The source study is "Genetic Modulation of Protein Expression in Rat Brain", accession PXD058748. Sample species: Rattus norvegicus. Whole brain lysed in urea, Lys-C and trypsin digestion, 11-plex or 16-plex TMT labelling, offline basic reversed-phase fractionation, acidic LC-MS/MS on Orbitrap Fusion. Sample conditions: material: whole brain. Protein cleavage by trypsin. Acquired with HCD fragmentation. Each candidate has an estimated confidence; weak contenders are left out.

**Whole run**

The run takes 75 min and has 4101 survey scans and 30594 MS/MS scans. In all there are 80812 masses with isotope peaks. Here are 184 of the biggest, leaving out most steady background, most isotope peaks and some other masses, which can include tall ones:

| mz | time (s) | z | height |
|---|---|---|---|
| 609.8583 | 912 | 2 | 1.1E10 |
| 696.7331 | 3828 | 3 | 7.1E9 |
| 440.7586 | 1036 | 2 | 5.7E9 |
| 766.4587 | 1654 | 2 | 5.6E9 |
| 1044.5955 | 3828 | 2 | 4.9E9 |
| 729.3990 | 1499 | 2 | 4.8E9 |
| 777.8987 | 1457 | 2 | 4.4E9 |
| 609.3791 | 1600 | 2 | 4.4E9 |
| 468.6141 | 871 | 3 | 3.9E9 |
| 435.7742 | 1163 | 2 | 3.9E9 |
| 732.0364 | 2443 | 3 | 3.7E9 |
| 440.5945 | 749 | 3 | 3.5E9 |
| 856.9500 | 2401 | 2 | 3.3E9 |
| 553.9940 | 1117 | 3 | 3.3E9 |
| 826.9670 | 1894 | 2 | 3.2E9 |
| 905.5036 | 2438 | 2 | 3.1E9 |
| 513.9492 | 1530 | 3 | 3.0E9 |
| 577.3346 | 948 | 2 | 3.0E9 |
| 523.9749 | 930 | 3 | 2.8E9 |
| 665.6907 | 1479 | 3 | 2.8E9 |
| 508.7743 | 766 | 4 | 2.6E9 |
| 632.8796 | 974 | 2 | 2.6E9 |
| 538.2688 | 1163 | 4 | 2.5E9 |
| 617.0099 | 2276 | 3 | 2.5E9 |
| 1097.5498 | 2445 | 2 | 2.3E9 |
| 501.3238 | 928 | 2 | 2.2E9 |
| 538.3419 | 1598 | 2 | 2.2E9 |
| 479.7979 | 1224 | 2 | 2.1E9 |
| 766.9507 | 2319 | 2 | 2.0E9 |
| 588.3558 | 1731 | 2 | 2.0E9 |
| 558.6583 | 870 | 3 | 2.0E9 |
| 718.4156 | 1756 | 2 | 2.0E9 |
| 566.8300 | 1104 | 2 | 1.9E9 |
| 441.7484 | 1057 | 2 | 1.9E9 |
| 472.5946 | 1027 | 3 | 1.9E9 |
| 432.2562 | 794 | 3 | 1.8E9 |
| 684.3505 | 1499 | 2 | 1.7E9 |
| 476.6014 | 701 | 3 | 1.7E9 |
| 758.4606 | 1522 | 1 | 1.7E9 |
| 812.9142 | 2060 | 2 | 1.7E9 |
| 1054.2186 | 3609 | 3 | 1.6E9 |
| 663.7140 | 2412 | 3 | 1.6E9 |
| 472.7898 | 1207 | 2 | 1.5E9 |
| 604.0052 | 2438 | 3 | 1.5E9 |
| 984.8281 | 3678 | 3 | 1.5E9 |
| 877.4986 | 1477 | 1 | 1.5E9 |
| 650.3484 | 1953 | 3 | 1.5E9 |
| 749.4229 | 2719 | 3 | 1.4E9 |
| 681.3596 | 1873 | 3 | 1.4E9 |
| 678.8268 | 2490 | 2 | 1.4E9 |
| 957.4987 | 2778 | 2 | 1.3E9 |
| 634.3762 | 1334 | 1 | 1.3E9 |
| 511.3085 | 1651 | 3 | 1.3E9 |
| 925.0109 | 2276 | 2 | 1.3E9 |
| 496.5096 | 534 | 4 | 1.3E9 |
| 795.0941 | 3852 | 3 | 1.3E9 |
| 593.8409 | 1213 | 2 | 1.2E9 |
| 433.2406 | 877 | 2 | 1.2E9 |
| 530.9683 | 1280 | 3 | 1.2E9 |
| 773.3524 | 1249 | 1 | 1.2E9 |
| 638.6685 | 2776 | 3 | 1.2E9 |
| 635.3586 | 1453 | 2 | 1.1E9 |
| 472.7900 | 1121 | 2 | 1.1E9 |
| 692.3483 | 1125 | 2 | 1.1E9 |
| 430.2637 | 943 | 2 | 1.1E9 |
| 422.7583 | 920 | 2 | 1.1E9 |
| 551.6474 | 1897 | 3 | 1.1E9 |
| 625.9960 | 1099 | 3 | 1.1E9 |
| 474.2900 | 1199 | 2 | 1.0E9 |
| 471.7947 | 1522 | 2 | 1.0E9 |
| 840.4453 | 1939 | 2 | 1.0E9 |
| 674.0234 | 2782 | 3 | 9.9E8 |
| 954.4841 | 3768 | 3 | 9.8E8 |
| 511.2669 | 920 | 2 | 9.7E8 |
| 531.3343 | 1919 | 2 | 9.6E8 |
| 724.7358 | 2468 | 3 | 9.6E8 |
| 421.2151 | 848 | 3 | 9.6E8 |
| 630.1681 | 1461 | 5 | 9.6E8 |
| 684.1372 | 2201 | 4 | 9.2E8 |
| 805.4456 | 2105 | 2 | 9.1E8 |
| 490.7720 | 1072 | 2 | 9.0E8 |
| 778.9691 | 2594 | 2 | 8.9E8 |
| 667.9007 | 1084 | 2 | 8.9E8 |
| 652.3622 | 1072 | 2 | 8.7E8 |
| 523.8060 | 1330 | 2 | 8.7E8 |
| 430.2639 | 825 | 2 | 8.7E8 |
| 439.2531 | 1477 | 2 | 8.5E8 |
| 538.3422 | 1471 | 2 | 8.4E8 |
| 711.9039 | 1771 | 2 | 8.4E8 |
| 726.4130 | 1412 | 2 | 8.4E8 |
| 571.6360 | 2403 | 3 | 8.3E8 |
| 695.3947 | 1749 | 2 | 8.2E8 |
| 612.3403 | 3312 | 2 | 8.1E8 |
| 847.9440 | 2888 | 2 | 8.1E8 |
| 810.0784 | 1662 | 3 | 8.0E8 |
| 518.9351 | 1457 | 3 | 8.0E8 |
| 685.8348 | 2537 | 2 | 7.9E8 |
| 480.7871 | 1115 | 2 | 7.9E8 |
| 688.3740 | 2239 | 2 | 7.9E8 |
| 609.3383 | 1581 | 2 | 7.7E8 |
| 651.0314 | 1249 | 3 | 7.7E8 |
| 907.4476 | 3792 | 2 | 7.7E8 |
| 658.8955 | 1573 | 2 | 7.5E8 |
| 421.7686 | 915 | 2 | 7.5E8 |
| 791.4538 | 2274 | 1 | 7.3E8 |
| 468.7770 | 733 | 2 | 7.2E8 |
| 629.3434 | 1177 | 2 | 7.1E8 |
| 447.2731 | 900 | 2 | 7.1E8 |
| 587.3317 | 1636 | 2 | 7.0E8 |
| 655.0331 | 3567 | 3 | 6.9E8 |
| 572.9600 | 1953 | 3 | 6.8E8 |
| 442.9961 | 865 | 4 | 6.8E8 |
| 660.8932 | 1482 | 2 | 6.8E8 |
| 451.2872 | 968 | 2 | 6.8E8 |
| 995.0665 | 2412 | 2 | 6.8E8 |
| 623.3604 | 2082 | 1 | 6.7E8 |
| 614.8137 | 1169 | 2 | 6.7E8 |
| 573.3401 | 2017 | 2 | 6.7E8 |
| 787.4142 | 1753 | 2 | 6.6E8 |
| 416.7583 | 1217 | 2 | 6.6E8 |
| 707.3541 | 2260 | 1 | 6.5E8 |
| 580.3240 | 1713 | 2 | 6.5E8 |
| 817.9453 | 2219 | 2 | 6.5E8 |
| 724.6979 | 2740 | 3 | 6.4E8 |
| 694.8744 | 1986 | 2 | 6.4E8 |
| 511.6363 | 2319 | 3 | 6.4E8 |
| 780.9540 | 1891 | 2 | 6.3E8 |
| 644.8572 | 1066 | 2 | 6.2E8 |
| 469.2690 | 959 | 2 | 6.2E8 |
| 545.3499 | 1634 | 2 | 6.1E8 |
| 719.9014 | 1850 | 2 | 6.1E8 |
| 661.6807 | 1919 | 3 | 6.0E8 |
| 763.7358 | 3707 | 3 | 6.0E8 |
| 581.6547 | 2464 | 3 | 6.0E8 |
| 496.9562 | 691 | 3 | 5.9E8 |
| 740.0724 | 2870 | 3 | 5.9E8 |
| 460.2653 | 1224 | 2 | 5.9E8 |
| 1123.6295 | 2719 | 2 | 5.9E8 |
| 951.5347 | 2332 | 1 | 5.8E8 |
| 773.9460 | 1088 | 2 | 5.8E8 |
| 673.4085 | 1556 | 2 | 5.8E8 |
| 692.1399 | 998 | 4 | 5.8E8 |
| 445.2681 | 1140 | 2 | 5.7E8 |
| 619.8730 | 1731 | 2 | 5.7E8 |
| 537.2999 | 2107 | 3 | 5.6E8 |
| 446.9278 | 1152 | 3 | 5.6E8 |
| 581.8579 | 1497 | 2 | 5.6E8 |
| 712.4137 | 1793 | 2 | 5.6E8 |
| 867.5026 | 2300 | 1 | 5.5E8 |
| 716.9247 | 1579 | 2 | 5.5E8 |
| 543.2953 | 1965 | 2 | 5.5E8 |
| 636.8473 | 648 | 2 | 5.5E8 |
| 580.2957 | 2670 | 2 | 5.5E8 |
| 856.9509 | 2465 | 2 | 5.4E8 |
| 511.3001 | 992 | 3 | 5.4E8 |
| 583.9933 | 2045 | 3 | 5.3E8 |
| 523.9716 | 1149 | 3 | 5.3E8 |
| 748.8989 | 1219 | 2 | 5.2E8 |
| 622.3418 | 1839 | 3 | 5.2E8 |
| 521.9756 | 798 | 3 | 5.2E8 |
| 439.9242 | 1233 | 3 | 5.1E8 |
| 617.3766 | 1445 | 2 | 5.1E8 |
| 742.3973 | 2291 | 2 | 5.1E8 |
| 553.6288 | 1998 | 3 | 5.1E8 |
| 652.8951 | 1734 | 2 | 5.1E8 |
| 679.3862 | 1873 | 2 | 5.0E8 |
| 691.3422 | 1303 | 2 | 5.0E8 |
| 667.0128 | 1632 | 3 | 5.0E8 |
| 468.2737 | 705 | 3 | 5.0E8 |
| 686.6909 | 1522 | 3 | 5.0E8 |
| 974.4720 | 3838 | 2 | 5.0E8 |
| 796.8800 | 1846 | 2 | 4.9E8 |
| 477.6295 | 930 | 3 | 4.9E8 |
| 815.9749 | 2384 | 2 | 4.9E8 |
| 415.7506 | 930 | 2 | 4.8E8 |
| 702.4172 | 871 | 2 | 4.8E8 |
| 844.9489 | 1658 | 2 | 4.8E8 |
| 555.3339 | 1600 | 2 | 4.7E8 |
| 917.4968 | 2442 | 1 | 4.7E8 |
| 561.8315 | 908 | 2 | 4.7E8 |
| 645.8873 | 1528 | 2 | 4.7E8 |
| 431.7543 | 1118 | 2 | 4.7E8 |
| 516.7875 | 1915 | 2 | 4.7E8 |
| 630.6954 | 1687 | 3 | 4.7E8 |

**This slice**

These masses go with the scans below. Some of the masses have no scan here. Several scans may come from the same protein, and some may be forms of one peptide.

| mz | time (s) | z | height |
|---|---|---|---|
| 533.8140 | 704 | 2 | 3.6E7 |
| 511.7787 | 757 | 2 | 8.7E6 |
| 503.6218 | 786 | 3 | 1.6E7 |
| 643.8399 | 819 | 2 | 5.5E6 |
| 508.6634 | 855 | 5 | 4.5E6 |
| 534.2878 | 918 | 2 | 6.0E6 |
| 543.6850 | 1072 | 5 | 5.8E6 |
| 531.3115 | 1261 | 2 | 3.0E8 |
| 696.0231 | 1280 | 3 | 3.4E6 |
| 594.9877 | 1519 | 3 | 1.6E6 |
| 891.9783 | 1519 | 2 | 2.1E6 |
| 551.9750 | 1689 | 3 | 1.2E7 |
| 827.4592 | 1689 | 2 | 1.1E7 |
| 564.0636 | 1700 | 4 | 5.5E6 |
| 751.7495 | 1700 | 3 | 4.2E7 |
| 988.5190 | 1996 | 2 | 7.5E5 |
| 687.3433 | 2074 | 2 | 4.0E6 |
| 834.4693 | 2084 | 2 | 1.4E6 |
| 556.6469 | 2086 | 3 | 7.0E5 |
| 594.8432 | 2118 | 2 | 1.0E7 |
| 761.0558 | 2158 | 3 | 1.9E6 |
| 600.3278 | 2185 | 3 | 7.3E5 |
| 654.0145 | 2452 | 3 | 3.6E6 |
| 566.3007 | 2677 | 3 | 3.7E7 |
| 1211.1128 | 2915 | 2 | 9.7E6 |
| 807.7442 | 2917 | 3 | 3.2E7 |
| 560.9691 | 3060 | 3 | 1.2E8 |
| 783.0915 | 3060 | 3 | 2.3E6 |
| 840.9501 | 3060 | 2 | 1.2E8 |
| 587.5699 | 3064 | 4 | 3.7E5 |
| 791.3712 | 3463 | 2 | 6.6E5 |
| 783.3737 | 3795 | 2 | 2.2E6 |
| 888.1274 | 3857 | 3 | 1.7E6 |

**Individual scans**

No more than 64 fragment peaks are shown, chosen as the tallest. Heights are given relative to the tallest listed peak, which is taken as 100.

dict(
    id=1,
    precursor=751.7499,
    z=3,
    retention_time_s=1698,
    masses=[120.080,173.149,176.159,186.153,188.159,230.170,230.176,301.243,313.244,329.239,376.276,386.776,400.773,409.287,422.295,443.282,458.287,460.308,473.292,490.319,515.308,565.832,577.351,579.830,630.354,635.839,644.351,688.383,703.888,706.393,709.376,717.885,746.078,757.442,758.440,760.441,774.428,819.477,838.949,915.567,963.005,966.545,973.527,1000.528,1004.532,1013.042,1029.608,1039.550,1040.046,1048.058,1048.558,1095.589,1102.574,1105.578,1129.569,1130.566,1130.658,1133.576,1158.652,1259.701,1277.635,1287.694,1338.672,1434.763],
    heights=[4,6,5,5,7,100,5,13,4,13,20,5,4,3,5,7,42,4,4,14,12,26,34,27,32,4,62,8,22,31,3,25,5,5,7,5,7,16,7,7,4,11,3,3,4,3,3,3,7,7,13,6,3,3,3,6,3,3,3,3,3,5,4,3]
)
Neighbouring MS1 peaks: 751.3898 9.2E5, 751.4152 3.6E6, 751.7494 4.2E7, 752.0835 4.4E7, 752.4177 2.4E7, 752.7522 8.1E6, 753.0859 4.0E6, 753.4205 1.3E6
Assignments: y1 at 376.276 | y2 at 490.319 | y3 at 577.351 | y4 at 706.393 | y5 at 819.477 | y6 at 966.545 | y7 at 1095.589 | y9 at 1338.672 | y12^2 at 963.005 | b1 at 329.239 | b2 at 443.282 | b3^2 at 400.773 | b4 at 915.567 | b4^2 at 458.287 | b5 at 1029.608 | b5^2 at 515.308 | b6 at 1158.652 | b6^2 at 579.830 | b7 at 1287.694 | b7^2 at 644.351 | b8 at 1434.763 | b8^2 at 717.885 | b9^2 at 774.428 | b10^2 at 838.949 | y2-NH3 at 473.292 | y4-H2O at 688.383 | b7-NH3^2 at 635.839 | b8-NH3^2 at 709.376 | a1 at 301.243 | a6 at 1130.658 | a7 at 1259.701 | parent-NH3^3 at 746.078 | immonium F at 120.080 | cleaved tag at 230.170
Match: [TMT6plex]-VNK[TMT6plex]DNEEFIESNK[TMT6plex]
P(correct): 0.99

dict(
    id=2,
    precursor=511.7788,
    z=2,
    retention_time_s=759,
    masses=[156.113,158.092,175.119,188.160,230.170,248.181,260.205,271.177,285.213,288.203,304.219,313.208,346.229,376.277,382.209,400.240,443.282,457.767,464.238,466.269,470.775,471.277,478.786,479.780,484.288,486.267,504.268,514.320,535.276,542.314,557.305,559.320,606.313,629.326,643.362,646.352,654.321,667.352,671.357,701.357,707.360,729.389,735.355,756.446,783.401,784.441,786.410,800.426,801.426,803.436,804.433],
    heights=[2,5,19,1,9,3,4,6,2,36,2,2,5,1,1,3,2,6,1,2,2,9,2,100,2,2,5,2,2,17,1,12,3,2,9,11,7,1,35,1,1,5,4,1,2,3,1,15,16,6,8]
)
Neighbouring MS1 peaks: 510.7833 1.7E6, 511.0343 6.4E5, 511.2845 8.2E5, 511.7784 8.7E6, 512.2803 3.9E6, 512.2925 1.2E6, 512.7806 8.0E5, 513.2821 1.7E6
Assignments: y1 at 175.119 | y2 at 288.203 | y5 at 559.320 | y6 at 646.352 | b2 at 464.238 | b3 at 535.276 | b4 at 606.313 | b5 at 735.355 | y1-NH3 at 158.092 | y2-NH3 at 271.177 | y6-NH3 at 629.326 | b2-CH4SO at 400.240 | b3-CH4SO at 471.277 | b4-CH4SO at 542.314 | b5-CH4SO at 671.357 | b6-CH4SO at 784.441 | a5 at 707.360 | parent-CH4SO^2 at 479.780 | cleaved tag at 230.170
Match: [TMT6plex]-M[Oxidation]SAAELR
P(correct): 0.99

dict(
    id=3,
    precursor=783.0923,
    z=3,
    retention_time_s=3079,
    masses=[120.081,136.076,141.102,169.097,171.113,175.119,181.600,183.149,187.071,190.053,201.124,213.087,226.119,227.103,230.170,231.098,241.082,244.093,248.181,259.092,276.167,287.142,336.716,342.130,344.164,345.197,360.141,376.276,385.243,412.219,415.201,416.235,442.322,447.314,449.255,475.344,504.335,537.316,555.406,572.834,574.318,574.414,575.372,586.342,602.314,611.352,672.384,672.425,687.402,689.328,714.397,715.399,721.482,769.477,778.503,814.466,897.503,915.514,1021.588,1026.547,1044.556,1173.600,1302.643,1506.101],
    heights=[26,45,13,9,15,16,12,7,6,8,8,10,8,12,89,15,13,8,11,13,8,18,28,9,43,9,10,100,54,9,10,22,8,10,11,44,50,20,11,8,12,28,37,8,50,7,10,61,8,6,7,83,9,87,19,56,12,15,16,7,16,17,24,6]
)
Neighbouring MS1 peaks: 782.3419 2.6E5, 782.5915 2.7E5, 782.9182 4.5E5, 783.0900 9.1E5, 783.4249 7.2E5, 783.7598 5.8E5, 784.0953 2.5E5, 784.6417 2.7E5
Assignments: y1 at 376.276 | y2 at 447.314 | y3 at 504.335 | y4 at 575.372 | y5 at 672.425 | y5^2 at 336.716 | y6 at 769.477 | y6^2 at 385.243 | b1 at 345.197 | b2 at 416.235 | b3 at 602.314 | b4 at 715.399 | b5 at 814.466 | b6 at 915.514 | b7 at 1044.556 | b8 at 1173.600 | b9 at 1302.643 | b6-H2O at 897.503 | b7-H2O at 1026.547 | a3 at 574.318 | a4 at 687.402 | int PA-CO at 141.102 | int PA at 169.097 | int VT at 201.124 | int TE-H2O at 213.087 | int PAG at 226.119 | int TE at 231.098 | int EE-H2O at 241.082 | int EE at 259.092 | int TEE-H2O at 342.130 | int TEE at 360.141 | immonium Y at 136.076 | cleaved tag at 230.170
Match: [TMT6plex]-DAWLVTEEEYIPPAGAK[TMT6plex]
P(correct): 0.99

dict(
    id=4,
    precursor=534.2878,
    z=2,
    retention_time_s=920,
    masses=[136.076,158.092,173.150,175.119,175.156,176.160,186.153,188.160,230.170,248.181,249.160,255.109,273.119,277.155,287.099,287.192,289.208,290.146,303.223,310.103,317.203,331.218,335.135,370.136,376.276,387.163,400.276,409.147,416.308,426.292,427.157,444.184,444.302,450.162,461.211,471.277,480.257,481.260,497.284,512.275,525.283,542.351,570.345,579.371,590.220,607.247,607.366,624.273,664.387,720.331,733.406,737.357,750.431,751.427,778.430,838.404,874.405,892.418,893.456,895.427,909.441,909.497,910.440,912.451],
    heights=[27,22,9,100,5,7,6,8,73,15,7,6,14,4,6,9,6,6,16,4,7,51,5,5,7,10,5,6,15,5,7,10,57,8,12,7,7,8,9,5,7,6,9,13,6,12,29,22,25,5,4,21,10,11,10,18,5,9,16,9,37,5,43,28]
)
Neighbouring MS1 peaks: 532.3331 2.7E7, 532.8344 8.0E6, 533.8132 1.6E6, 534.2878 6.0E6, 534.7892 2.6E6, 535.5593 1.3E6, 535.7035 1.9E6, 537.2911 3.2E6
Assignments: y1 at 175.119 | y2 at 290.146 | y4 at 461.211 | y5 at 624.273 | y6 at 737.357 | b1 at 331.218 | b2 at 444.302 | b3 at 607.366 | b4 at 664.387 | b5 at 778.430 | b6 at 893.456 | y1-NH3 at 158.092 | y2-NH3 at 273.119 | y3-NH3 at 387.163 | y4-NH3 at 444.184 | y5-NH3 at 607.247 | y6-NH3 at 720.331 | b2-H2O at 426.292 | a1 at 303.223 | a2 at 416.308 | a3 at 579.371 | a5 at 750.431 | parent-H2O^2 at 525.283 | int LY-CO at 249.160 | int LY at 277.155 | int GND at 287.099 | int YGN at 335.135 | int YGND at 450.162 | immonium Y at 136.076 | cleaved tag at 230.170
Match: [TMT6plex]-TLYGNDR
P(correct): 0.99

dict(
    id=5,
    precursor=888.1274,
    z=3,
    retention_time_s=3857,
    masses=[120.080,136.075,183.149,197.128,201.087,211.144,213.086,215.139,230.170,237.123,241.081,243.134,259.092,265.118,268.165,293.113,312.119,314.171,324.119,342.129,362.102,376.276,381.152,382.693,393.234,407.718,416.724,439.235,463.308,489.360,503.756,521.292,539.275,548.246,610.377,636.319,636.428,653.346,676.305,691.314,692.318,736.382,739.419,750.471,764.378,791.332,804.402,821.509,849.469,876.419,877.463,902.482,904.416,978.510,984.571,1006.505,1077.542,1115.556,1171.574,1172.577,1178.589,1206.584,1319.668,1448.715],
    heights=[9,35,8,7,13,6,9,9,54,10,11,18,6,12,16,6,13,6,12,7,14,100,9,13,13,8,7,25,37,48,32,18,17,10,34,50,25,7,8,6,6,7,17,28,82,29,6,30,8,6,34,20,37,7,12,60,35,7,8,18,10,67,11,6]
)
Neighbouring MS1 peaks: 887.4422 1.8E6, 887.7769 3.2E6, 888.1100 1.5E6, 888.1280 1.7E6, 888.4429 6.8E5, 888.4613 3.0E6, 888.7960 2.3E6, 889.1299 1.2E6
Assignments: y1 at 376.276 | y2 at 489.360 | y3 at 636.428 | y4 at 750.471 | y5 at 821.509 | y6 at 984.571 | b1 at 393.234 | b2 at 521.292 | b3 at 636.319 | b4 at 764.378 | b5 at 877.463 | b6 at 1006.505 | b7 at 1077.542 | b8 at 1206.584 | b9 at 1319.668 | b10 at 1448.715 | a4 at 736.382 | a5 at 849.469 | a6 at 978.510 | a8 at 1178.589 | int EA at 201.087 | int LE-CO at 215.139 | int TY-CO at 237.123 | int EE-H2O at 241.081 | int LE at 243.134 | int EE at 259.092 | int TY at 265.118 | int LEA at 314.171 | immonium F at 120.080 | immonium Y at 136.075 | cleaved tag at 230.170
Match: [TMT6plex]-YQDQLEAEIEETYANFIK[TMT6plex]
P(correct): 0.99

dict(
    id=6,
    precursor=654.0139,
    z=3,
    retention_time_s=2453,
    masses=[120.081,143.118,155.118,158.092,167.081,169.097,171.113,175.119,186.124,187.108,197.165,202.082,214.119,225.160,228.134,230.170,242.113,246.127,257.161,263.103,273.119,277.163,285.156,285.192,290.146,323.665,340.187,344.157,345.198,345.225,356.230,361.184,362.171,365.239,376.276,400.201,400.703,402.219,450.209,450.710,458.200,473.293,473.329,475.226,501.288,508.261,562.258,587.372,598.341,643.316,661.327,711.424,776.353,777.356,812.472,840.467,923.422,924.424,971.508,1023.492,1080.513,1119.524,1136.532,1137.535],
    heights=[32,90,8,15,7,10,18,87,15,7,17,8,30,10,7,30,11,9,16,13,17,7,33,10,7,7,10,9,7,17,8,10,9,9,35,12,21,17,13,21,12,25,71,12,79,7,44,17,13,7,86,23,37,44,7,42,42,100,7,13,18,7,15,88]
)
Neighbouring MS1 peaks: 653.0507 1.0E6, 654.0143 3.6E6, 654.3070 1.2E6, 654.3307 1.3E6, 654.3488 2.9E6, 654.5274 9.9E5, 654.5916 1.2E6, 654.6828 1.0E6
Assignments: y1 at 376.276 | y2 at 473.329 | y3 at 587.372 | b1 at 345.198 | b2 at 402.219 | b3 at 501.288 | b4 at 598.341 | b5 at 711.424 | b6 at 840.467 | b7 at 971.508 | a3 at 473.293 | a6 at 812.472 | int PLE at 340.187 | cleaved tag at 230.170
Match: [TMT6plex]-DGVPLEMEC[Carbamidomethyl]INPK[TMT6plex]
P(correct): 0.99

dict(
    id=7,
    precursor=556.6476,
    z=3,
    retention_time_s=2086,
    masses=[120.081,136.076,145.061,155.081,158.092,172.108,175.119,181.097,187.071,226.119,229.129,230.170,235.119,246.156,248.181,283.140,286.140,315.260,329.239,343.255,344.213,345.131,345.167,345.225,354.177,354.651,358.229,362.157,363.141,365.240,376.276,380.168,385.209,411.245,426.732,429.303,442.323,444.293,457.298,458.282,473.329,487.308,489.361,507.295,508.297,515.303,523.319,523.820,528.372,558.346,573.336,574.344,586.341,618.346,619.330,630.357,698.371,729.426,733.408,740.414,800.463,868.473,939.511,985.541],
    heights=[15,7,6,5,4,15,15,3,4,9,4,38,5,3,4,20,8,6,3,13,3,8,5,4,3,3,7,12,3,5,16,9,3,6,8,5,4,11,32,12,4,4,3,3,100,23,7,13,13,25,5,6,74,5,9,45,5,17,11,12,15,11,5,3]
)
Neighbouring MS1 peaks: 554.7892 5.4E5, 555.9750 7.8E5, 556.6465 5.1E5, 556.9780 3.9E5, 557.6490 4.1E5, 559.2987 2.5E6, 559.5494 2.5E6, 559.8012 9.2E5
Assignments: y1 at 175.119 | y2 at 246.156 | y3 at 345.225 | y4 at 444.293 | y5 at 573.336 | y6 at 630.357 | y7 at 729.426 | y8 at 800.463 | y10 at 985.541 | b1 at 343.255 | b2 at 458.282 | b3 at 515.303 | b4 at 586.341 | b6 at 740.414 | b7 at 868.473 | b8 at 939.511 | y1-NH3 at 158.092 | y2-NH3 at 229.129 | a1 at 315.260 | a3 at 487.308 | a4 at 558.346 | int GAP at 226.119 | int PGQ at 283.140 | int VGE at 286.140 | int APGQ at 354.177 | int VGEV at 385.209 | cleaved tag at 230.170
Match: [TMT6plex]-LDGAPGQAVGEVVAR
P(correct): 0.99

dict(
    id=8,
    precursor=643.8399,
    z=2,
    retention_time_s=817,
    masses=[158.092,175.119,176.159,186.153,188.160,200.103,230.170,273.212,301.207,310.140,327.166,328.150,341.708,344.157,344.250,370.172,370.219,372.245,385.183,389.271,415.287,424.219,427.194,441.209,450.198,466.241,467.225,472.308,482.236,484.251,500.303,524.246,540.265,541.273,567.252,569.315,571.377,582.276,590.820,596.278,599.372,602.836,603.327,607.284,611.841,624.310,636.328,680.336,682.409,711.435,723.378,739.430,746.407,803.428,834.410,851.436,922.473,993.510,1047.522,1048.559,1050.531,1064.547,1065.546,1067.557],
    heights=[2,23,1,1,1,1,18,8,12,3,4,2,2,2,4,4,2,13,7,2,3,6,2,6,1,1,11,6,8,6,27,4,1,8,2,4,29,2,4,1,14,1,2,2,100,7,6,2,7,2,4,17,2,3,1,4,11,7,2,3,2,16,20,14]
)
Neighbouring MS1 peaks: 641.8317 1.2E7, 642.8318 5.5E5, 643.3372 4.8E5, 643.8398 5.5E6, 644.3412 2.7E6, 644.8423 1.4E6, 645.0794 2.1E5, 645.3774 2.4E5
Assignments: y1 at 175.119 | y4 at 484.251 | y5 at 541.273 | b1 at 301.207 | b2 at 372.245 | b3 at 500.303 | b4 at 599.372 | b5 at 746.407 | b6 at 803.428 | y1-NH3 at 158.092 | y3-NH3 at 370.172 | y4-H2O at 466.241 | y4-NH3 at 467.225 | y5-NH3 at 524.246 | y6-CH4SO at 624.310 | y7-CH4SO at 723.378 | y7-H2O^2 at 385.183 | y8-CH4SO at 851.436 | y9-CH4SO at 922.473 | b5-CH4SO at 682.409 | b6-CH4SO at 739.430 | b9-CH4SO at 1048.559 | a1 at 273.212 | a2 at 344.250 | a3 at 472.308 | a4 at 571.377 | parent-CH4SO^2 at 611.841 | int PPD at 310.140 | cleaved tag at 230.170
Match: [TMT6plex]-AAQVM[Oxidation]GPPDR
P(correct): 0.99

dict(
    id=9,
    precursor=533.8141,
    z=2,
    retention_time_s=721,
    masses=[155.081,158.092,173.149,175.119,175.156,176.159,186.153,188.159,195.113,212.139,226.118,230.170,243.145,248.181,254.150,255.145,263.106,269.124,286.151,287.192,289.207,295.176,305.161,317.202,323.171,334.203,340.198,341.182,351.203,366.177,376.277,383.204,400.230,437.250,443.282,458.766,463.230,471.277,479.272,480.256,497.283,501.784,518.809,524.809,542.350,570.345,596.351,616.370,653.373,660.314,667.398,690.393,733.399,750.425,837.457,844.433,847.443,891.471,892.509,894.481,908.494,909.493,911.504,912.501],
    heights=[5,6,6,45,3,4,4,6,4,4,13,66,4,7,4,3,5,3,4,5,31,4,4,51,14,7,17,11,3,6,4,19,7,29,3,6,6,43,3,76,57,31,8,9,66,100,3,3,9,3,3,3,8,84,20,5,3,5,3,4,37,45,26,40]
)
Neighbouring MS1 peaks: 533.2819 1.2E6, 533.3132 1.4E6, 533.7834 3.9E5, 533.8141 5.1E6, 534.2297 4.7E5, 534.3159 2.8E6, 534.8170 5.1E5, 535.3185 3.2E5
Assignments: y1 at 175.119 | y3 at 400.230 | y4 at 497.283 | y5 at 596.351 | y6 at 653.373 | y7 at 750.425 | b1 at 317.202 | b3 at 471.277 | b4 at 570.345 | b5 at 667.398 | b7 at 892.509 | y1-NH3 at 158.092 | y2-NH3 at 286.151 | y3-NH3 at 383.204 | y4-H2O at 479.272 | y4-NH3 at 480.256 | y7-NH3 at 733.399 | a1 at 289.207 | a3 at 443.282 | a4 at 542.350 | parent-H2O^2 at 524.809 | int PG at 155.081 | int PP at 195.113 | int PQ at 226.118 | int PGV at 254.150 | int PPQ at 323.171 | int PGVP at 351.203 | cleaved tag at 230.170
Match: [TMT6plex]-SPGVPPQR
P(correct): 0.99

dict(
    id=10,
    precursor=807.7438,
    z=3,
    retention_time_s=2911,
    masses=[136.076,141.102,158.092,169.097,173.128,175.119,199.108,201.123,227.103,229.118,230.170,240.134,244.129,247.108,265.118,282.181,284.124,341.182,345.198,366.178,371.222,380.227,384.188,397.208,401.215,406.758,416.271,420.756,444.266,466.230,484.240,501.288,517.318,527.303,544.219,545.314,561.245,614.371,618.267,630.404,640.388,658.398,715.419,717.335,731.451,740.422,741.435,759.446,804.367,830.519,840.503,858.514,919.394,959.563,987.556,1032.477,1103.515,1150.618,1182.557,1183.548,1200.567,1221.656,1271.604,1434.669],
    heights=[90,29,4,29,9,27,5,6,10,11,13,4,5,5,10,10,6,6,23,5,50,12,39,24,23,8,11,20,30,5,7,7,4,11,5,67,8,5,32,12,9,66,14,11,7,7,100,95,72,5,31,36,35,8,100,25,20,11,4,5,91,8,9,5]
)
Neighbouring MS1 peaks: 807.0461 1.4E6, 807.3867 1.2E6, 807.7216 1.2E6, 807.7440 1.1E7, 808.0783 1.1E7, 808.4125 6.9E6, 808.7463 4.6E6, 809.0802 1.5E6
Assignments: y1 at 175.119 | y3 at 401.215 | y4 at 561.245 | y5 at 618.267 | y6 at 717.335 | y7 at 804.367 | y8 at 919.394 | y9 at 1032.477 | y10 at 1103.515 | y11 at 1200.567 | y12 at 1271.604 | y13 at 1434.669 | b1 at 345.198 | b2 at 444.266 | b3 at 545.314 | b4 at 658.398 | b5 at 759.446 | b6 at 858.514 | b7 at 987.556 | b8 at 1150.618 | b9 at 1221.656 | y1-NH3 at 158.092 | y3-NH3 at 384.188 | y4-NH3 at 544.219 | y11-H2O at 1182.557 | y11-NH3 at 1183.548 | b3-H2O at 527.303 | b4-H2O at 640.388 | b5-H2O at 741.435 | b6-H2O at 840.503 | a2 at 416.271 | a3 at 517.318 | a4 at 630.404 | a5 at 731.451 | a6 at 830.519 | a7 at 959.563 | int AP-CO at 141.102 | int AP at 169.097 | int VT-CO at 173.128 | int PE-CO at 199.108 | int VT at 201.123 | int PE at 227.103 | int VE at 229.118 | int APA at 240.134 | int SVG at 244.129 | int PAL at 282.181 | int PALD at 397.208 | int PALDS at 484.240 | immonium Y at 136.076 | cleaved tag at 230.170
Match: [TMT6plex]-DVTLTVEYAPALDSVGC[Carbamidomethyl]PER
P(correct): 0.99

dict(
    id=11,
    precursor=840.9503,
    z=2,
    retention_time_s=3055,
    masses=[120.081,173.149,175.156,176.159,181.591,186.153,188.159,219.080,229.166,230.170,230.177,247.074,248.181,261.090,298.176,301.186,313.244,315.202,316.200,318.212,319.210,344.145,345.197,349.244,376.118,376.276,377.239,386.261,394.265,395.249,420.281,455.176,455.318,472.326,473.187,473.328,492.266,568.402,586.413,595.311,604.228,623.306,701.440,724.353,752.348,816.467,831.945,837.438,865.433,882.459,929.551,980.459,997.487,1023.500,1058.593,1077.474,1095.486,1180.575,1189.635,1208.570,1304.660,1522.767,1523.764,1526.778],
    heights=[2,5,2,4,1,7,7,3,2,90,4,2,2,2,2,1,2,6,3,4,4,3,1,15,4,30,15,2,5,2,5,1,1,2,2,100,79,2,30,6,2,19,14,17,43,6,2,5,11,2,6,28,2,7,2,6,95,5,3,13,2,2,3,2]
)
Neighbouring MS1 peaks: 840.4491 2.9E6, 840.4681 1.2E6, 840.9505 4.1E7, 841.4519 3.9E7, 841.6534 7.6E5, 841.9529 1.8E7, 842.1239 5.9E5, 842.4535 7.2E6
Assignments: y1 at 376.276 | y2 at 473.328 | y3 at 586.413 | y4 at 701.440 | y5 at 816.467 | y6 at 929.551 | y7 at 1058.593 | y8 at 1189.635 | y9 at 1304.660 | b1 at 377.239 | b2 at 492.266 | b3 at 623.306 | b4 at 752.348 | b5 at 865.433 | b6 at 980.459 | b7 at 1095.486 | b8 at 1208.570 | y2-H2O at 455.318 | y3-H2O at 568.402 | b7-H2O at 1077.474 | a1 at 349.244 | a4 at 724.353 | a5 at 837.438 | a8 at 1180.575 | parent-H2O^2 at 831.945 | int DM-CO at 219.080 | int DM at 247.074 | int ME at 261.090 | int LDD at 344.145 | int DME at 376.118 | int ELDD at 473.187 | immonium F at 120.081 | cleaved tag at 230.170
Match: [TMT6plex]-FDMELDDLPK[TMT6plex]
P(correct): 0.99

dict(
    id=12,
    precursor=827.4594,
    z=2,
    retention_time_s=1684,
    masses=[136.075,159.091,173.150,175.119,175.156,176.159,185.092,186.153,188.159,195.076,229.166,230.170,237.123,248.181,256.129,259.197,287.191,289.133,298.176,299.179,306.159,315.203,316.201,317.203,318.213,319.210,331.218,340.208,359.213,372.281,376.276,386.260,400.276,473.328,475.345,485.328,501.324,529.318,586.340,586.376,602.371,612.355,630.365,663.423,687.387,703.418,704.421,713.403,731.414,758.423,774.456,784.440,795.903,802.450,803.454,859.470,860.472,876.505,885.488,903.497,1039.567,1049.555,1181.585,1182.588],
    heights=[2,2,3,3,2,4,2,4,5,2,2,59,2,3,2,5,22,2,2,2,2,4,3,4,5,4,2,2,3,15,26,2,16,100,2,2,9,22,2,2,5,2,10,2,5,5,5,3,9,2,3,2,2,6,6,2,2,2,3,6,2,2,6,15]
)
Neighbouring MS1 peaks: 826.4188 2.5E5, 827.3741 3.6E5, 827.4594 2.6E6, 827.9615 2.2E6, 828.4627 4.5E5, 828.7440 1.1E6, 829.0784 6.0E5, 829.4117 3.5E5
Assignments: y1 at 376.276 | y2 at 473.328 | b1 at 287.191 | b2 at 400.276 | b3 at 529.318 | b4 at 630.365 | b5 at 731.414 | b6 at 802.450 | b7 at 903.497 | b9 at 1181.585 | b4-H2O at 612.355 | b5-H2O at 713.403 | b6-H2O at 784.440 | b7-H2O at 885.488 | a1 at 259.197 | a2 at 372.281 | a3 at 501.324 | a4 at 602.371 | a5 at 703.418 | a6 at 774.456 | immonium Y at 136.075 | cleaved tag at 230.170
Match: [TMT6plex]-GLETTATYDPK[TMT6plex]
P(correct): 0.99

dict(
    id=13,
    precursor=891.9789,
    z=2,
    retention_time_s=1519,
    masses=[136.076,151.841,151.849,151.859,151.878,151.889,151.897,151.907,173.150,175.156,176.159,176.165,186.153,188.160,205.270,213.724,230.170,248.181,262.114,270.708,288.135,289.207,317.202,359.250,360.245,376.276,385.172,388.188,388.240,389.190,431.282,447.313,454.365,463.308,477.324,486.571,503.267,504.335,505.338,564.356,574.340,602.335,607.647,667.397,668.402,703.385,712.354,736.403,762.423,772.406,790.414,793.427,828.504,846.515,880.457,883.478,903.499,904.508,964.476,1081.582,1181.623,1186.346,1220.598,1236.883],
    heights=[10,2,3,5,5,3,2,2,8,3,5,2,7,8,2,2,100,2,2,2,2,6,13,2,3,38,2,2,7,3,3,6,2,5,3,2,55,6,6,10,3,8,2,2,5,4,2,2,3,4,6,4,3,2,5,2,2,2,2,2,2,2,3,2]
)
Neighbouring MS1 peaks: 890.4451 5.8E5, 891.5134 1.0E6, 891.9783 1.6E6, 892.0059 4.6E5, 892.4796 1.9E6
Assignments: y1 at 376.276 | y2 at 463.308 | y3 at 564.356 | y5 at 736.403 | y6 at 793.427 | y7 at 880.457 | y10 at 1181.623 | b1 at 317.202 | b2 at 388.240 | b3 at 503.267 | b4 at 602.335 | b5 at 703.385 | b6 at 790.414 | b7 at 903.499 | y1-NH3 at 359.250 | b6-H2O at 772.406 | a1 at 289.207 | a2 at 360.245 | a4 at 574.340 | a6 at 762.423 | cleaved tag at 230.170 | b7 M+1 at 904.508
Match: [TMT6plex]-SADVTSLSGGDTSK[TMT6plex]
P(correct): 0.99

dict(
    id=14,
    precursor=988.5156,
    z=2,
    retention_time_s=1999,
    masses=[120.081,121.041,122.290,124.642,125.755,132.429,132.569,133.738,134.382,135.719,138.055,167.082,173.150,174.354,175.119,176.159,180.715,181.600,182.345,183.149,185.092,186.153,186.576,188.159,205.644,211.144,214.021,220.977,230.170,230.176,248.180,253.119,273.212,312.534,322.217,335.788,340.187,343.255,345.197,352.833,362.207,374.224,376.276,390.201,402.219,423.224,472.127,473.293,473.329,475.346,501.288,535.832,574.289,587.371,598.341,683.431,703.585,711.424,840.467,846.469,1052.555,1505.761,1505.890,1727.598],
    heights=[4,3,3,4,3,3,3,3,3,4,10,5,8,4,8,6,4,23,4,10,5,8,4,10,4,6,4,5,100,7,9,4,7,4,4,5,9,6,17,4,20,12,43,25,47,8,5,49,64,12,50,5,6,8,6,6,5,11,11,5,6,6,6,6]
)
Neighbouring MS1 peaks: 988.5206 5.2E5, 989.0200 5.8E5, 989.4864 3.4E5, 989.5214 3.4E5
Against scan 6, the neutral mass is about 16.00 Da heavier. The peaks in common include that scan's b2, b3, b4, b5, b6, y1, y2 and y3.
Assignments: y1 at 376.276 | y2 at 473.329 | y3 at 587.371 | b1 at 345.197 | b2 at 402.219 | b3 at 501.288 | b4 at 598.341 | b5 at 711.424 | b6 at 840.467 | y4-NH3 at 683.431 | a2 at 374.224 | a3 at 473.293 | int PL-CO at 183.149 | int PL at 211.144 | int PLE at 340.187 | cleaved tag at 230.170
Match: [TMT6plex]-DGVPLEM[Oxidation]EC[Carbamidomethyl]INPK[TMT6plex]
P(correct): 0.99

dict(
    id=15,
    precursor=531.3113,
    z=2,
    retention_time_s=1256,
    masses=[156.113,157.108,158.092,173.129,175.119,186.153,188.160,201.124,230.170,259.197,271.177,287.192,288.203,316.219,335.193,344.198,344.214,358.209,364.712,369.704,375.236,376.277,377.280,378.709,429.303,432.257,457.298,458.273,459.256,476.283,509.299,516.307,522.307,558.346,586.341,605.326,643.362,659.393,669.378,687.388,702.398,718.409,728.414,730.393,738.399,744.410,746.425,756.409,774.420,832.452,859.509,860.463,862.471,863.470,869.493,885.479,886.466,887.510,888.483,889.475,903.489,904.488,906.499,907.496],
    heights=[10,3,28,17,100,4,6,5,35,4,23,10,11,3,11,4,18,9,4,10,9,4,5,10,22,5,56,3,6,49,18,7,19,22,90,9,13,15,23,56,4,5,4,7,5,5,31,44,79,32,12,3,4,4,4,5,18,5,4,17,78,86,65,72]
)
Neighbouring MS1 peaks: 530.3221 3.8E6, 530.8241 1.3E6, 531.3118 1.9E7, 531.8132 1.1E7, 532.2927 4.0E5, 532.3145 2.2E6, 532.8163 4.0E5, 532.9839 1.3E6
Assignments: y1 at 175.119 | y2 at 288.203 | y3 at 375.236 | y4 at 476.283 | y5 at 605.326 | y6 at 718.409 | b1 at 287.192 | b2 at 344.214 | b3 at 457.298 | b4 at 586.341 | b5 at 687.388 | b6 at 774.420 | b7 at 887.510 | y1-H2O at 157.108 | y1-NH3 at 158.092 | y2-NH3 at 271.177 | y3-NH3 at 358.209 | y4-H2O at 458.273 | y4-NH3 at 459.256 | b5-H2O at 669.378 | b6-H2O at 756.409 | b7-H2O at 869.493 | a1 at 259.197 | a2 at 316.219 | a3 at 429.303 | a4 at 558.346 | a5 at 659.393 | a6 at 746.425 | a7 at 859.509 | parent-H2O^2 at 522.307 | int SL-CO at 173.129 | int SL at 201.124 | cleaved tag at 230.170
Match: [TMT6plex]-GGLETSLR
P(correct): 0.99

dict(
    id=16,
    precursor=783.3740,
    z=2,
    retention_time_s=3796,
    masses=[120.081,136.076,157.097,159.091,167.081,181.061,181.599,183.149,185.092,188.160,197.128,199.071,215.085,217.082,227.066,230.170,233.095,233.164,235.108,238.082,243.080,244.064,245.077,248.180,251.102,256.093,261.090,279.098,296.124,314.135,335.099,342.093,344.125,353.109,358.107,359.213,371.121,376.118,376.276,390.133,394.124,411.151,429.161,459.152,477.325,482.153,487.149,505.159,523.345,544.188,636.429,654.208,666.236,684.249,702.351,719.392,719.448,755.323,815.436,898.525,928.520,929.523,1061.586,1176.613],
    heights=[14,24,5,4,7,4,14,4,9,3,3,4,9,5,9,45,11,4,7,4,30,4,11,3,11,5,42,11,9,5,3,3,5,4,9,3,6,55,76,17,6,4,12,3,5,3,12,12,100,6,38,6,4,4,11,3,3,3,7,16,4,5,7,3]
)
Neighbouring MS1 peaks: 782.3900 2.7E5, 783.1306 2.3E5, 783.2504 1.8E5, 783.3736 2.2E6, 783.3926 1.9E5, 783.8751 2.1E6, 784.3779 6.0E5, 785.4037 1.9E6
Assignments: y1 at 376.276 | y2 at 523.345 | y3 at 636.429 | y5 at 898.525 | y6 at 1061.586 | y7 at 1176.613 | b2 at 261.090 | b3 at 390.133 | b4 at 505.159 | b2-H2O at 243.080 | b4-H2O at 487.149 | a2 at 233.095 | int ED-CO at 217.082 | int ED-H2O at 227.066 | int ED at 245.077 | int DY-CO at 251.102 | int DY at 279.098 | int MED-H2O at 358.107 | int MED at 376.118 | int DYD at 394.124 | immonium F at 120.081 | immonium Y at 136.076 | cleaved tag at 230.170
Match: [Acetyl]-SMEDYDFLFK[TMT6plex]
P(correct): 0.99

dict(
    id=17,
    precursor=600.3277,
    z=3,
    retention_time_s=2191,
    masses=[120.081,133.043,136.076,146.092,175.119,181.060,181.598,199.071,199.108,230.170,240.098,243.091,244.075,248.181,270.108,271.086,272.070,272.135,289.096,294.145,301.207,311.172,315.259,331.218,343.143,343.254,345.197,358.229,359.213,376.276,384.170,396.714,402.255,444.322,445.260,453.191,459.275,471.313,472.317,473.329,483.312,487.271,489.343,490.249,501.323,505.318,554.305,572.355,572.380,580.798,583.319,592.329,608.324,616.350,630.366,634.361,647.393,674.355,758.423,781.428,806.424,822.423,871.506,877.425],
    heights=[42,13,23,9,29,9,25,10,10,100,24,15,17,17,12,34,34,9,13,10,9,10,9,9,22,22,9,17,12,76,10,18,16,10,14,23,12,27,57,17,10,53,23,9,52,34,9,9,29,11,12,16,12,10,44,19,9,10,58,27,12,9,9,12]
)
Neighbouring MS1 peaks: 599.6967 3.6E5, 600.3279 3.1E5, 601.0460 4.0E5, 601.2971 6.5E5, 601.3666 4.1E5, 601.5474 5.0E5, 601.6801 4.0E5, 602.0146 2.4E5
Assignments: y1 at 376.276 | y2 at 505.318 | y3 at 634.361 | y4 at 781.428 | b1 at 301.207 | b2 at 402.255 | b3 at 501.323 | b4 at 630.366 | b5 at 758.423 | b6 at 871.506 | y3-H2O at 616.350 | b3-H2O at 483.312 | a3 at 473.329 | immonium F at 120.081 | cleaved tag at 230.170
Match: [TMT6plex]-ATVEQLM[Oxidation]FEEK[TMT6plex]
P(correct): 0.99

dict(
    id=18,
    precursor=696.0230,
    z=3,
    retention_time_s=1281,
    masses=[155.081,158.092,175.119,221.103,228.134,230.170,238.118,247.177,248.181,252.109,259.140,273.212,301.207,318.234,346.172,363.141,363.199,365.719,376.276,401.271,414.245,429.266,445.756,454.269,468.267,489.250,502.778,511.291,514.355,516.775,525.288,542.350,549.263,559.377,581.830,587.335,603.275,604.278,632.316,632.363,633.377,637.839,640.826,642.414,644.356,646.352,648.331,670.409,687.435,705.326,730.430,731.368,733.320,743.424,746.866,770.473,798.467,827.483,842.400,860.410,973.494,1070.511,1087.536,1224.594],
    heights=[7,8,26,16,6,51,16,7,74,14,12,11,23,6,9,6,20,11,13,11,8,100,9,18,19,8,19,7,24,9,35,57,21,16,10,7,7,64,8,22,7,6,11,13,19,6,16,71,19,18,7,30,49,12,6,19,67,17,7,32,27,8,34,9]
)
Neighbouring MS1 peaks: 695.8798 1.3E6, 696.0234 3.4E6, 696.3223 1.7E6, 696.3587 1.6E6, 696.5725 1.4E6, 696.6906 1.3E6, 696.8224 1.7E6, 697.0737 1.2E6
Assignments: y1 at 175.119 | y3 at 363.199 | y5 at 549.263 | y6 at 648.331 | b1 at 301.207 | b2 at 429.266 | b3 at 542.350 | b4 at 670.409 | b5 at 798.467 | b6^2 at 468.267 | b7^2 at 525.288 | b8^2 at 581.830 | b9^2 at 646.352 | y1-NH3 at 158.092 | y2-NH3 at 259.140 | y3-NH3 at 346.172 | y7-CH4SO at 731.368 | y8-CH4SO at 860.410 | y9-CH4SO at 973.494 | y10-CH4SO at 1087.536 | y11-CH4SO at 1224.594 | b7-NH3^2 at 516.775 | b9-NH3^2 at 637.839 | a1 at 273.212 | a2 at 401.271 | a3 at 514.355 | a4 at 642.414 | a5 at 770.473 | int NL at 228.134 | int HN at 252.109 | cleaved tag at 230.170
Match: [TMT6plex]-AQLQQHNLEM[Oxidation]VGESTR
P(correct): 0.99

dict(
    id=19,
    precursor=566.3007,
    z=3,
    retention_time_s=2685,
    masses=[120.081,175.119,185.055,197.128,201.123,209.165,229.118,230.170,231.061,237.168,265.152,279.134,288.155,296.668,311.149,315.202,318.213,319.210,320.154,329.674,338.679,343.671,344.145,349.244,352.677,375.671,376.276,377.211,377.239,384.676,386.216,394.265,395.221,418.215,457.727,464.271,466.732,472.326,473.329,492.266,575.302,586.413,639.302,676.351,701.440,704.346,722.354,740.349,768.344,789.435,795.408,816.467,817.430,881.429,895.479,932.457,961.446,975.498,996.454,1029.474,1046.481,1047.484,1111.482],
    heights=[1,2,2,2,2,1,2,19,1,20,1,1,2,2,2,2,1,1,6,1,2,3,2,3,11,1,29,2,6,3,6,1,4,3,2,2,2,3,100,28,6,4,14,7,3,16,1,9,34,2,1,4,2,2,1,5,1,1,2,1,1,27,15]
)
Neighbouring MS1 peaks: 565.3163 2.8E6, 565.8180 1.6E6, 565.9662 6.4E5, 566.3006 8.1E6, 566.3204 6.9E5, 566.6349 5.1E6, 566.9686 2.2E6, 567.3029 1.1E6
Compared with scan 11, the neutral mass is about 15.99 Da heavier. Recurring here: scan 11's b1, b2, y1, y2, y3, y4 and y5. Moved by the same mass: scan 11's b3 to 639.302, b4 to 768.344, b5 to 881.429, b6 to 996.454, b7 to 1111.482.
Assignments: y1 at 376.276 | y2 at 473.329 | y2^2 at 237.168 | y3 at 586.413 | y4 at 701.440 | y5 at 816.467 | b1 at 377.239 | b2 at 492.266 | b3 at 639.302 | b4 at 768.344 | b5 at 881.429 | b6 at 996.454 | b7 at 1111.482 | b3-CH4SO at 575.302 | b4-CH4SO at 704.346 | b5-CH4SO at 817.430 | b6-CH4SO at 932.457 | b7-CH4SO at 1047.484 | a1 at 349.244 | a2 at 464.271 | a4 at 740.349 | int LD-CO at 201.123 | int LD at 229.118 | int DD at 231.061 | int LDD at 344.145 | immonium F at 120.081 | cleaved tag at 230.170
Match: [TMT6plex]-FDM[Oxidation]ELDDLPK[TMT6plex]
P(correct): 0.99

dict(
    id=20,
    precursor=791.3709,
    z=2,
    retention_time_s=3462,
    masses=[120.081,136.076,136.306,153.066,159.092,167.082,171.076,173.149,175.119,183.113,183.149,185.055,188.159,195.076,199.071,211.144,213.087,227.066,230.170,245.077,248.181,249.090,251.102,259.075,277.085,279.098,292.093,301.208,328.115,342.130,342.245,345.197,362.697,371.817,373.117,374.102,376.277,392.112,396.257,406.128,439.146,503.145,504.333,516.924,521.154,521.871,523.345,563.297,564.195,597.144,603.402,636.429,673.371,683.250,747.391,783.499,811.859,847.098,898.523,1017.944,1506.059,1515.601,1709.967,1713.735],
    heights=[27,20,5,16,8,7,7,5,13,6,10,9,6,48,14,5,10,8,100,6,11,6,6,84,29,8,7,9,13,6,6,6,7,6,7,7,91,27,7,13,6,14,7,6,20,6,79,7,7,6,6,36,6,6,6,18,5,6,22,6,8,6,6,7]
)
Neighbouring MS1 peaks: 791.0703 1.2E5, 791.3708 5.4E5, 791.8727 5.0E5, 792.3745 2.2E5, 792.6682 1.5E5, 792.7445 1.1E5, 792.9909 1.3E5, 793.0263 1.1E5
Relative to scan 16, this peptide measures about 15.99 Da heavier. Recurring here: scan 16's y1, y2, y3 and y5. Moved by the same mass: that scan's b2 to 277.085, b3 to 406.128, b4 to 521.154.
Assignments: y1 at 376.277 | y2 at 523.345 | y3 at 636.429 | y4 at 783.499 | y5 at 898.523 | b2 at 277.085 | b3 at 406.128 | b4 at 521.154 | b2-CH4SO at 213.087 | b2-H2O at 259.075 | b3-CH4SO at 342.130 | b4-H2O at 503.145 | a2 at 249.090 | int ED-H2O at 227.066 | int ED at 245.077 | int DY-CO at 251.102 | int DY at 279.098 | int M[Oxidation]ED-H2O at 374.102 | int M[Oxidation]ED at 392.112 | immonium F at 120.081 | immonium Y at 136.076 | cleaved tag at 230.170
Match: [Acetyl]-SM[Oxidation]EDYDFLFK[TMT6plex]
P(correct): 0.99

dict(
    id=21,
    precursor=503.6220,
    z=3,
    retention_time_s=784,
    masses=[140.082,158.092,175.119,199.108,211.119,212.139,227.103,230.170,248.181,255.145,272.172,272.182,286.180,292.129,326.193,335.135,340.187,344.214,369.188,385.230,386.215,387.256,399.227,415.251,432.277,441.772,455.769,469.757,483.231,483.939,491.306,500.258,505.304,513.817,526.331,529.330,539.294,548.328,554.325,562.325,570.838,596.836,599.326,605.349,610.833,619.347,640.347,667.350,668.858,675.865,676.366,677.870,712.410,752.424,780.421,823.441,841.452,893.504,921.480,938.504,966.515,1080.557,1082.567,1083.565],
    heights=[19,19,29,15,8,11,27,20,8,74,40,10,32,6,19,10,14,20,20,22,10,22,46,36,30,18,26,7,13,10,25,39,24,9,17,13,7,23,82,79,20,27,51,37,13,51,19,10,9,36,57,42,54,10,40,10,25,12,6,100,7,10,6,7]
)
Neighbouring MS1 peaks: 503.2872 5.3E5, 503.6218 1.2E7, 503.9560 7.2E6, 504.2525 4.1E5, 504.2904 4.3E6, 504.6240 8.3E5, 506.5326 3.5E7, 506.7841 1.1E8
Assignments: y1 at 175.119 | y2 at 272.172 | y3 at 386.215 | y4 at 500.258 | y5 at 599.326 | y6 at 712.410 | y7 at 841.452 | y8 at 938.504 | y8^2 at 469.757 | b2 at 344.214 | b3 at 415.251 | b4^2 at 286.180 | b6^2 at 399.227 | b7^2 at 455.769 | b8^2 at 505.304 | b9^2 at 562.325 | b10^2 at 619.347 | y1-NH3 at 158.092 | y2-NH3 at 255.145 | y3-NH3 at 369.188 | y4-NH3 at 483.231 | y7-H2O at 823.441 | y8-NH3 at 921.480 | y9-NH3^2 at 539.294 | b4-NH3 at 554.325 | b5-NH3^2 at 326.193 | b6-NH3 at 780.421 | b7-NH3 at 893.504 | b10-NH3^2 at 610.833 | a3 at 387.256 | int PE-CO at 199.108 | int PE at 227.103 | int PEL at 340.187 | cleaved tag at 230.170
Match: [TMT6plex]-GGARPELVNNPR
P(correct): 0.99

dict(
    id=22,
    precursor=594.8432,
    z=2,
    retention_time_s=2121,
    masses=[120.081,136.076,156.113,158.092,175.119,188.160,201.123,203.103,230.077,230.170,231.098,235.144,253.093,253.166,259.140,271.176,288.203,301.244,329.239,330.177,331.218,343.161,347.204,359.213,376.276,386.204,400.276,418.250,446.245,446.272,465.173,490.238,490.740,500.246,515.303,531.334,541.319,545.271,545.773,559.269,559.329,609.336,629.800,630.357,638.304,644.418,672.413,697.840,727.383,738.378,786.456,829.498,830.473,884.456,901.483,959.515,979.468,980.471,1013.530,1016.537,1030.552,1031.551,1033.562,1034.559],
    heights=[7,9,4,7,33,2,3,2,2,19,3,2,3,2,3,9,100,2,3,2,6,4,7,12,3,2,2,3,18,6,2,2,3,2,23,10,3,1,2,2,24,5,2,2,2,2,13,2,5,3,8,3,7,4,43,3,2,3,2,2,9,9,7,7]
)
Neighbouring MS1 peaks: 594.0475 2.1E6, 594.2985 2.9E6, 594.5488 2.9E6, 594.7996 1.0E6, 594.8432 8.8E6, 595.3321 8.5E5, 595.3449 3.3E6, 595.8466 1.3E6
Assignments: y1 at 175.119 | y2 at 288.203 | y4^2 at 259.140 | y5 at 630.357 | y7 at 830.473 | b1 at 359.213 | b2 at 446.245 | b3 at 559.329 | b4 at 672.413 | b5 at 786.456 | b6 at 901.483 | y1-NH3 at 158.092 | y2-NH3 at 271.176 | y3-NH3 at 386.204 | y4-NH3 at 500.246 | b3-H2O at 541.319 | b6-NH3 at 884.456 | a1 at 331.218 | a2 at 418.250 | a3 at 531.334 | a4 at 644.418 | int SI at 201.123 | int ND at 230.077 | int LND at 343.161 | cleaved tag at 230.170
Match: [TMT6plex]-ESILNDIR
P(correct): 0.99

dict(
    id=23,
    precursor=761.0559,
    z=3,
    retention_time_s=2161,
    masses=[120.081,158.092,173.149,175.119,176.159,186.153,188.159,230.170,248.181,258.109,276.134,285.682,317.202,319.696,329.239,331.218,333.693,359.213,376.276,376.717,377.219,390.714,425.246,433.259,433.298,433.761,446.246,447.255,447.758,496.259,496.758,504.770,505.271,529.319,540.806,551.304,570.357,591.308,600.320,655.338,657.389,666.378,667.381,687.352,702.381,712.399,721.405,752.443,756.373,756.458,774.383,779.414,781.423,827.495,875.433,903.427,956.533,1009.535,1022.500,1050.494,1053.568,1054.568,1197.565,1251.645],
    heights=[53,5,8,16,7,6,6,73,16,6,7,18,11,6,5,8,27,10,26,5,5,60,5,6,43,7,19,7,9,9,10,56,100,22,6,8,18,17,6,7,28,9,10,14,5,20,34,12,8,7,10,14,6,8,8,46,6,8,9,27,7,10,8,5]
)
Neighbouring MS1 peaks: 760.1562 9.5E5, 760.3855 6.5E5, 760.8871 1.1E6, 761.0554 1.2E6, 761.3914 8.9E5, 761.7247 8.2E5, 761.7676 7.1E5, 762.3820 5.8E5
Assignments: y1 at 376.276 | y2 at 433.298 | y3 at 570.357 | y3^2 at 285.682 | y4 at 657.389 | y5 at 756.458 | y6 at 827.495 | y7 at 956.533 | b1 at 359.213 | b2 at 446.246 | b4 at 600.320 | b5 at 687.352 | b6 at 774.383 | b7 at 903.427 | b8 at 1050.494 | b9 at 1197.565 | b6-H2O at 756.373 | a1 at 331.218 | a7 at 875.433 | a8 at 1022.500 | immonium F at 120.081 | cleaved tag at 230.170
Match: [TMT6plex]-ESPGSSEFFQEAVSHGK[TMT6plex]
P(correct): 0.99

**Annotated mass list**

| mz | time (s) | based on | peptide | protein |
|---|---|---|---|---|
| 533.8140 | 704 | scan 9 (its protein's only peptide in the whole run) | [TMT6plex]-SPGVPPQR | Fetub (rests on one peptide) |
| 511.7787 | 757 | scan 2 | [TMT6plex]-M[Oxidation]SAAELR | Myo18a |
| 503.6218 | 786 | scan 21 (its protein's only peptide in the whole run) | [TMT6plex]-GGARPELVNNPR | Sphkap (rests on one peptide) |
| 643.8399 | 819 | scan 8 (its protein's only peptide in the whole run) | [TMT6plex]-AAQVM[Oxidation]GPPDR | Fubp3 (rests on one peptide) |
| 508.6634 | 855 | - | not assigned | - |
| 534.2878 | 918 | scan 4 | [TMT6plex]-TLYGNDR | Grik3 |
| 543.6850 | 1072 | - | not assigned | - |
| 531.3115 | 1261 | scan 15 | [TMT6plex]-GGLETSLR | Icam5 |
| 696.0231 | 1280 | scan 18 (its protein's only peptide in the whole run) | [TMT6plex]-AQLQQHNLEM[Oxidation]VGESTR | Usf2 (rests on one peptide) |
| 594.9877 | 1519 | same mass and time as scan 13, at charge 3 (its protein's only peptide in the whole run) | [TMT6plex]-SADVTSLSGGDTSK[TMT6plex] | Pik3c2a (rests on one peptide) |
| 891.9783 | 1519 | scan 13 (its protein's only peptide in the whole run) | [TMT6plex]-SADVTSLSGGDTSK[TMT6plex] | Pik3c2a (rests on one peptide) |
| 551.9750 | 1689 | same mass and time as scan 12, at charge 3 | [TMT6plex]-GLETTATYDPK[TMT6plex] | Acox1 |
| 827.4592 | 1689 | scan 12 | [TMT6plex]-GLETTATYDPK[TMT6plex] | Acox1 |
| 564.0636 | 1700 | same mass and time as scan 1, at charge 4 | [TMT6plex]-VNK[TMT6plex]DNEEFIESNK[TMT6plex] | Ceruloplasmin (A0A8I6A708) |
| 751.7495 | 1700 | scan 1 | [TMT6plex]-VNK[TMT6plex]DNEEFIESNK[TMT6plex] | Ceruloplasmin (A0A8I6A708) |
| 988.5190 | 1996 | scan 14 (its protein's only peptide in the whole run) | [TMT6plex]-DGVPLEM[Oxidation]EC[Carbamidomethyl]INPK[TMT6plex] | Cpne2 (rests on one peptide) |
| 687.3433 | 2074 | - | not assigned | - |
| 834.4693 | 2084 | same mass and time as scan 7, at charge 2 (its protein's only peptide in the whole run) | [TMT6plex]-LDGAPGQAVGEVVAR | Sipa1 (rests on one peptide) |
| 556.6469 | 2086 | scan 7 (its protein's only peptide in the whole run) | [TMT6plex]-LDGAPGQAVGEVVAR | Sipa1 (rests on one peptide) |
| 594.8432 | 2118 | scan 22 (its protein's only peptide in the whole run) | [TMT6plex]-ESILNDIR | Map3k5 (rests on one peptide) |
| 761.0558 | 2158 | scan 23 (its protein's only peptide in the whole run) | [TMT6plex]-ESPGSSEFFQEAVSHGK[TMT6plex] | Mier1 (rests on one peptide) |
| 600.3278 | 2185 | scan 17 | [TMT6plex]-ATVEQLM[Oxidation]FEEK[TMT6plex] | Rabep1 |
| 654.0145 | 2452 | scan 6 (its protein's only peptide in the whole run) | [TMT6plex]-DGVPLEMEC[Carbamidomethyl]INPK[TMT6plex] | Cpne2 (rests on one peptide) |
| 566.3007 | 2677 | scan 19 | [TMT6plex]-FDM[Oxidation]ELDDLPK[TMT6plex] | Mapk1 (or a close relative) |
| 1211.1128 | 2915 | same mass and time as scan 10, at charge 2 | [TMT6plex]-DVTLTVEYAPALDSVGC[Carbamidomethyl]PER | Icam5 |
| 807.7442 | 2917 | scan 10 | [TMT6plex]-DVTLTVEYAPALDSVGC[Carbamidomethyl]PER | Icam5 |
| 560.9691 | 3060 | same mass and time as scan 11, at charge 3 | [TMT6plex]-FDMELDDLPK[TMT6plex] | Mapk1 (or a close relative) |
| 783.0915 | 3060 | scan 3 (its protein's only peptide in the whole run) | [TMT6plex]-DAWLVTEEEYIPPAGAK[TMT6plex] | Ecpas (rests on one peptide) |
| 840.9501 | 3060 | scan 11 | [TMT6plex]-FDMELDDLPK[TMT6plex] | Mapk1 (or a close relative) |
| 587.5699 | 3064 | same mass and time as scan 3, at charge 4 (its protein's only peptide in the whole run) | [TMT6plex]-DAWLVTEEEYIPPAGAK[TMT6plex] | Ecpas (rests on one peptide) |
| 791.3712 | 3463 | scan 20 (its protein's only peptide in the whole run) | [Acetyl]-SM[Oxidation]EDYDFLFK[TMT6plex] | Rab30 (rests on one peptide) |
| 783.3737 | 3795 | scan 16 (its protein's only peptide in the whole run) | [Acetyl]-SMEDYDFLFK[TMT6plex] | Rab30 (rests on one peptide) |
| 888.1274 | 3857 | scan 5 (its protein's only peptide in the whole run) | [TMT6plex]-YQDQLEAEIEETYANFIK[TMT6plex] | Atl2 (rests on one peptide) |

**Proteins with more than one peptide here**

- Scans 10 and 15: 2 peptides of Intercellular adhesion molecule 5 (Icam5, D4A435). These scans cover residues 65-72 and 482-501 of its 917 residues.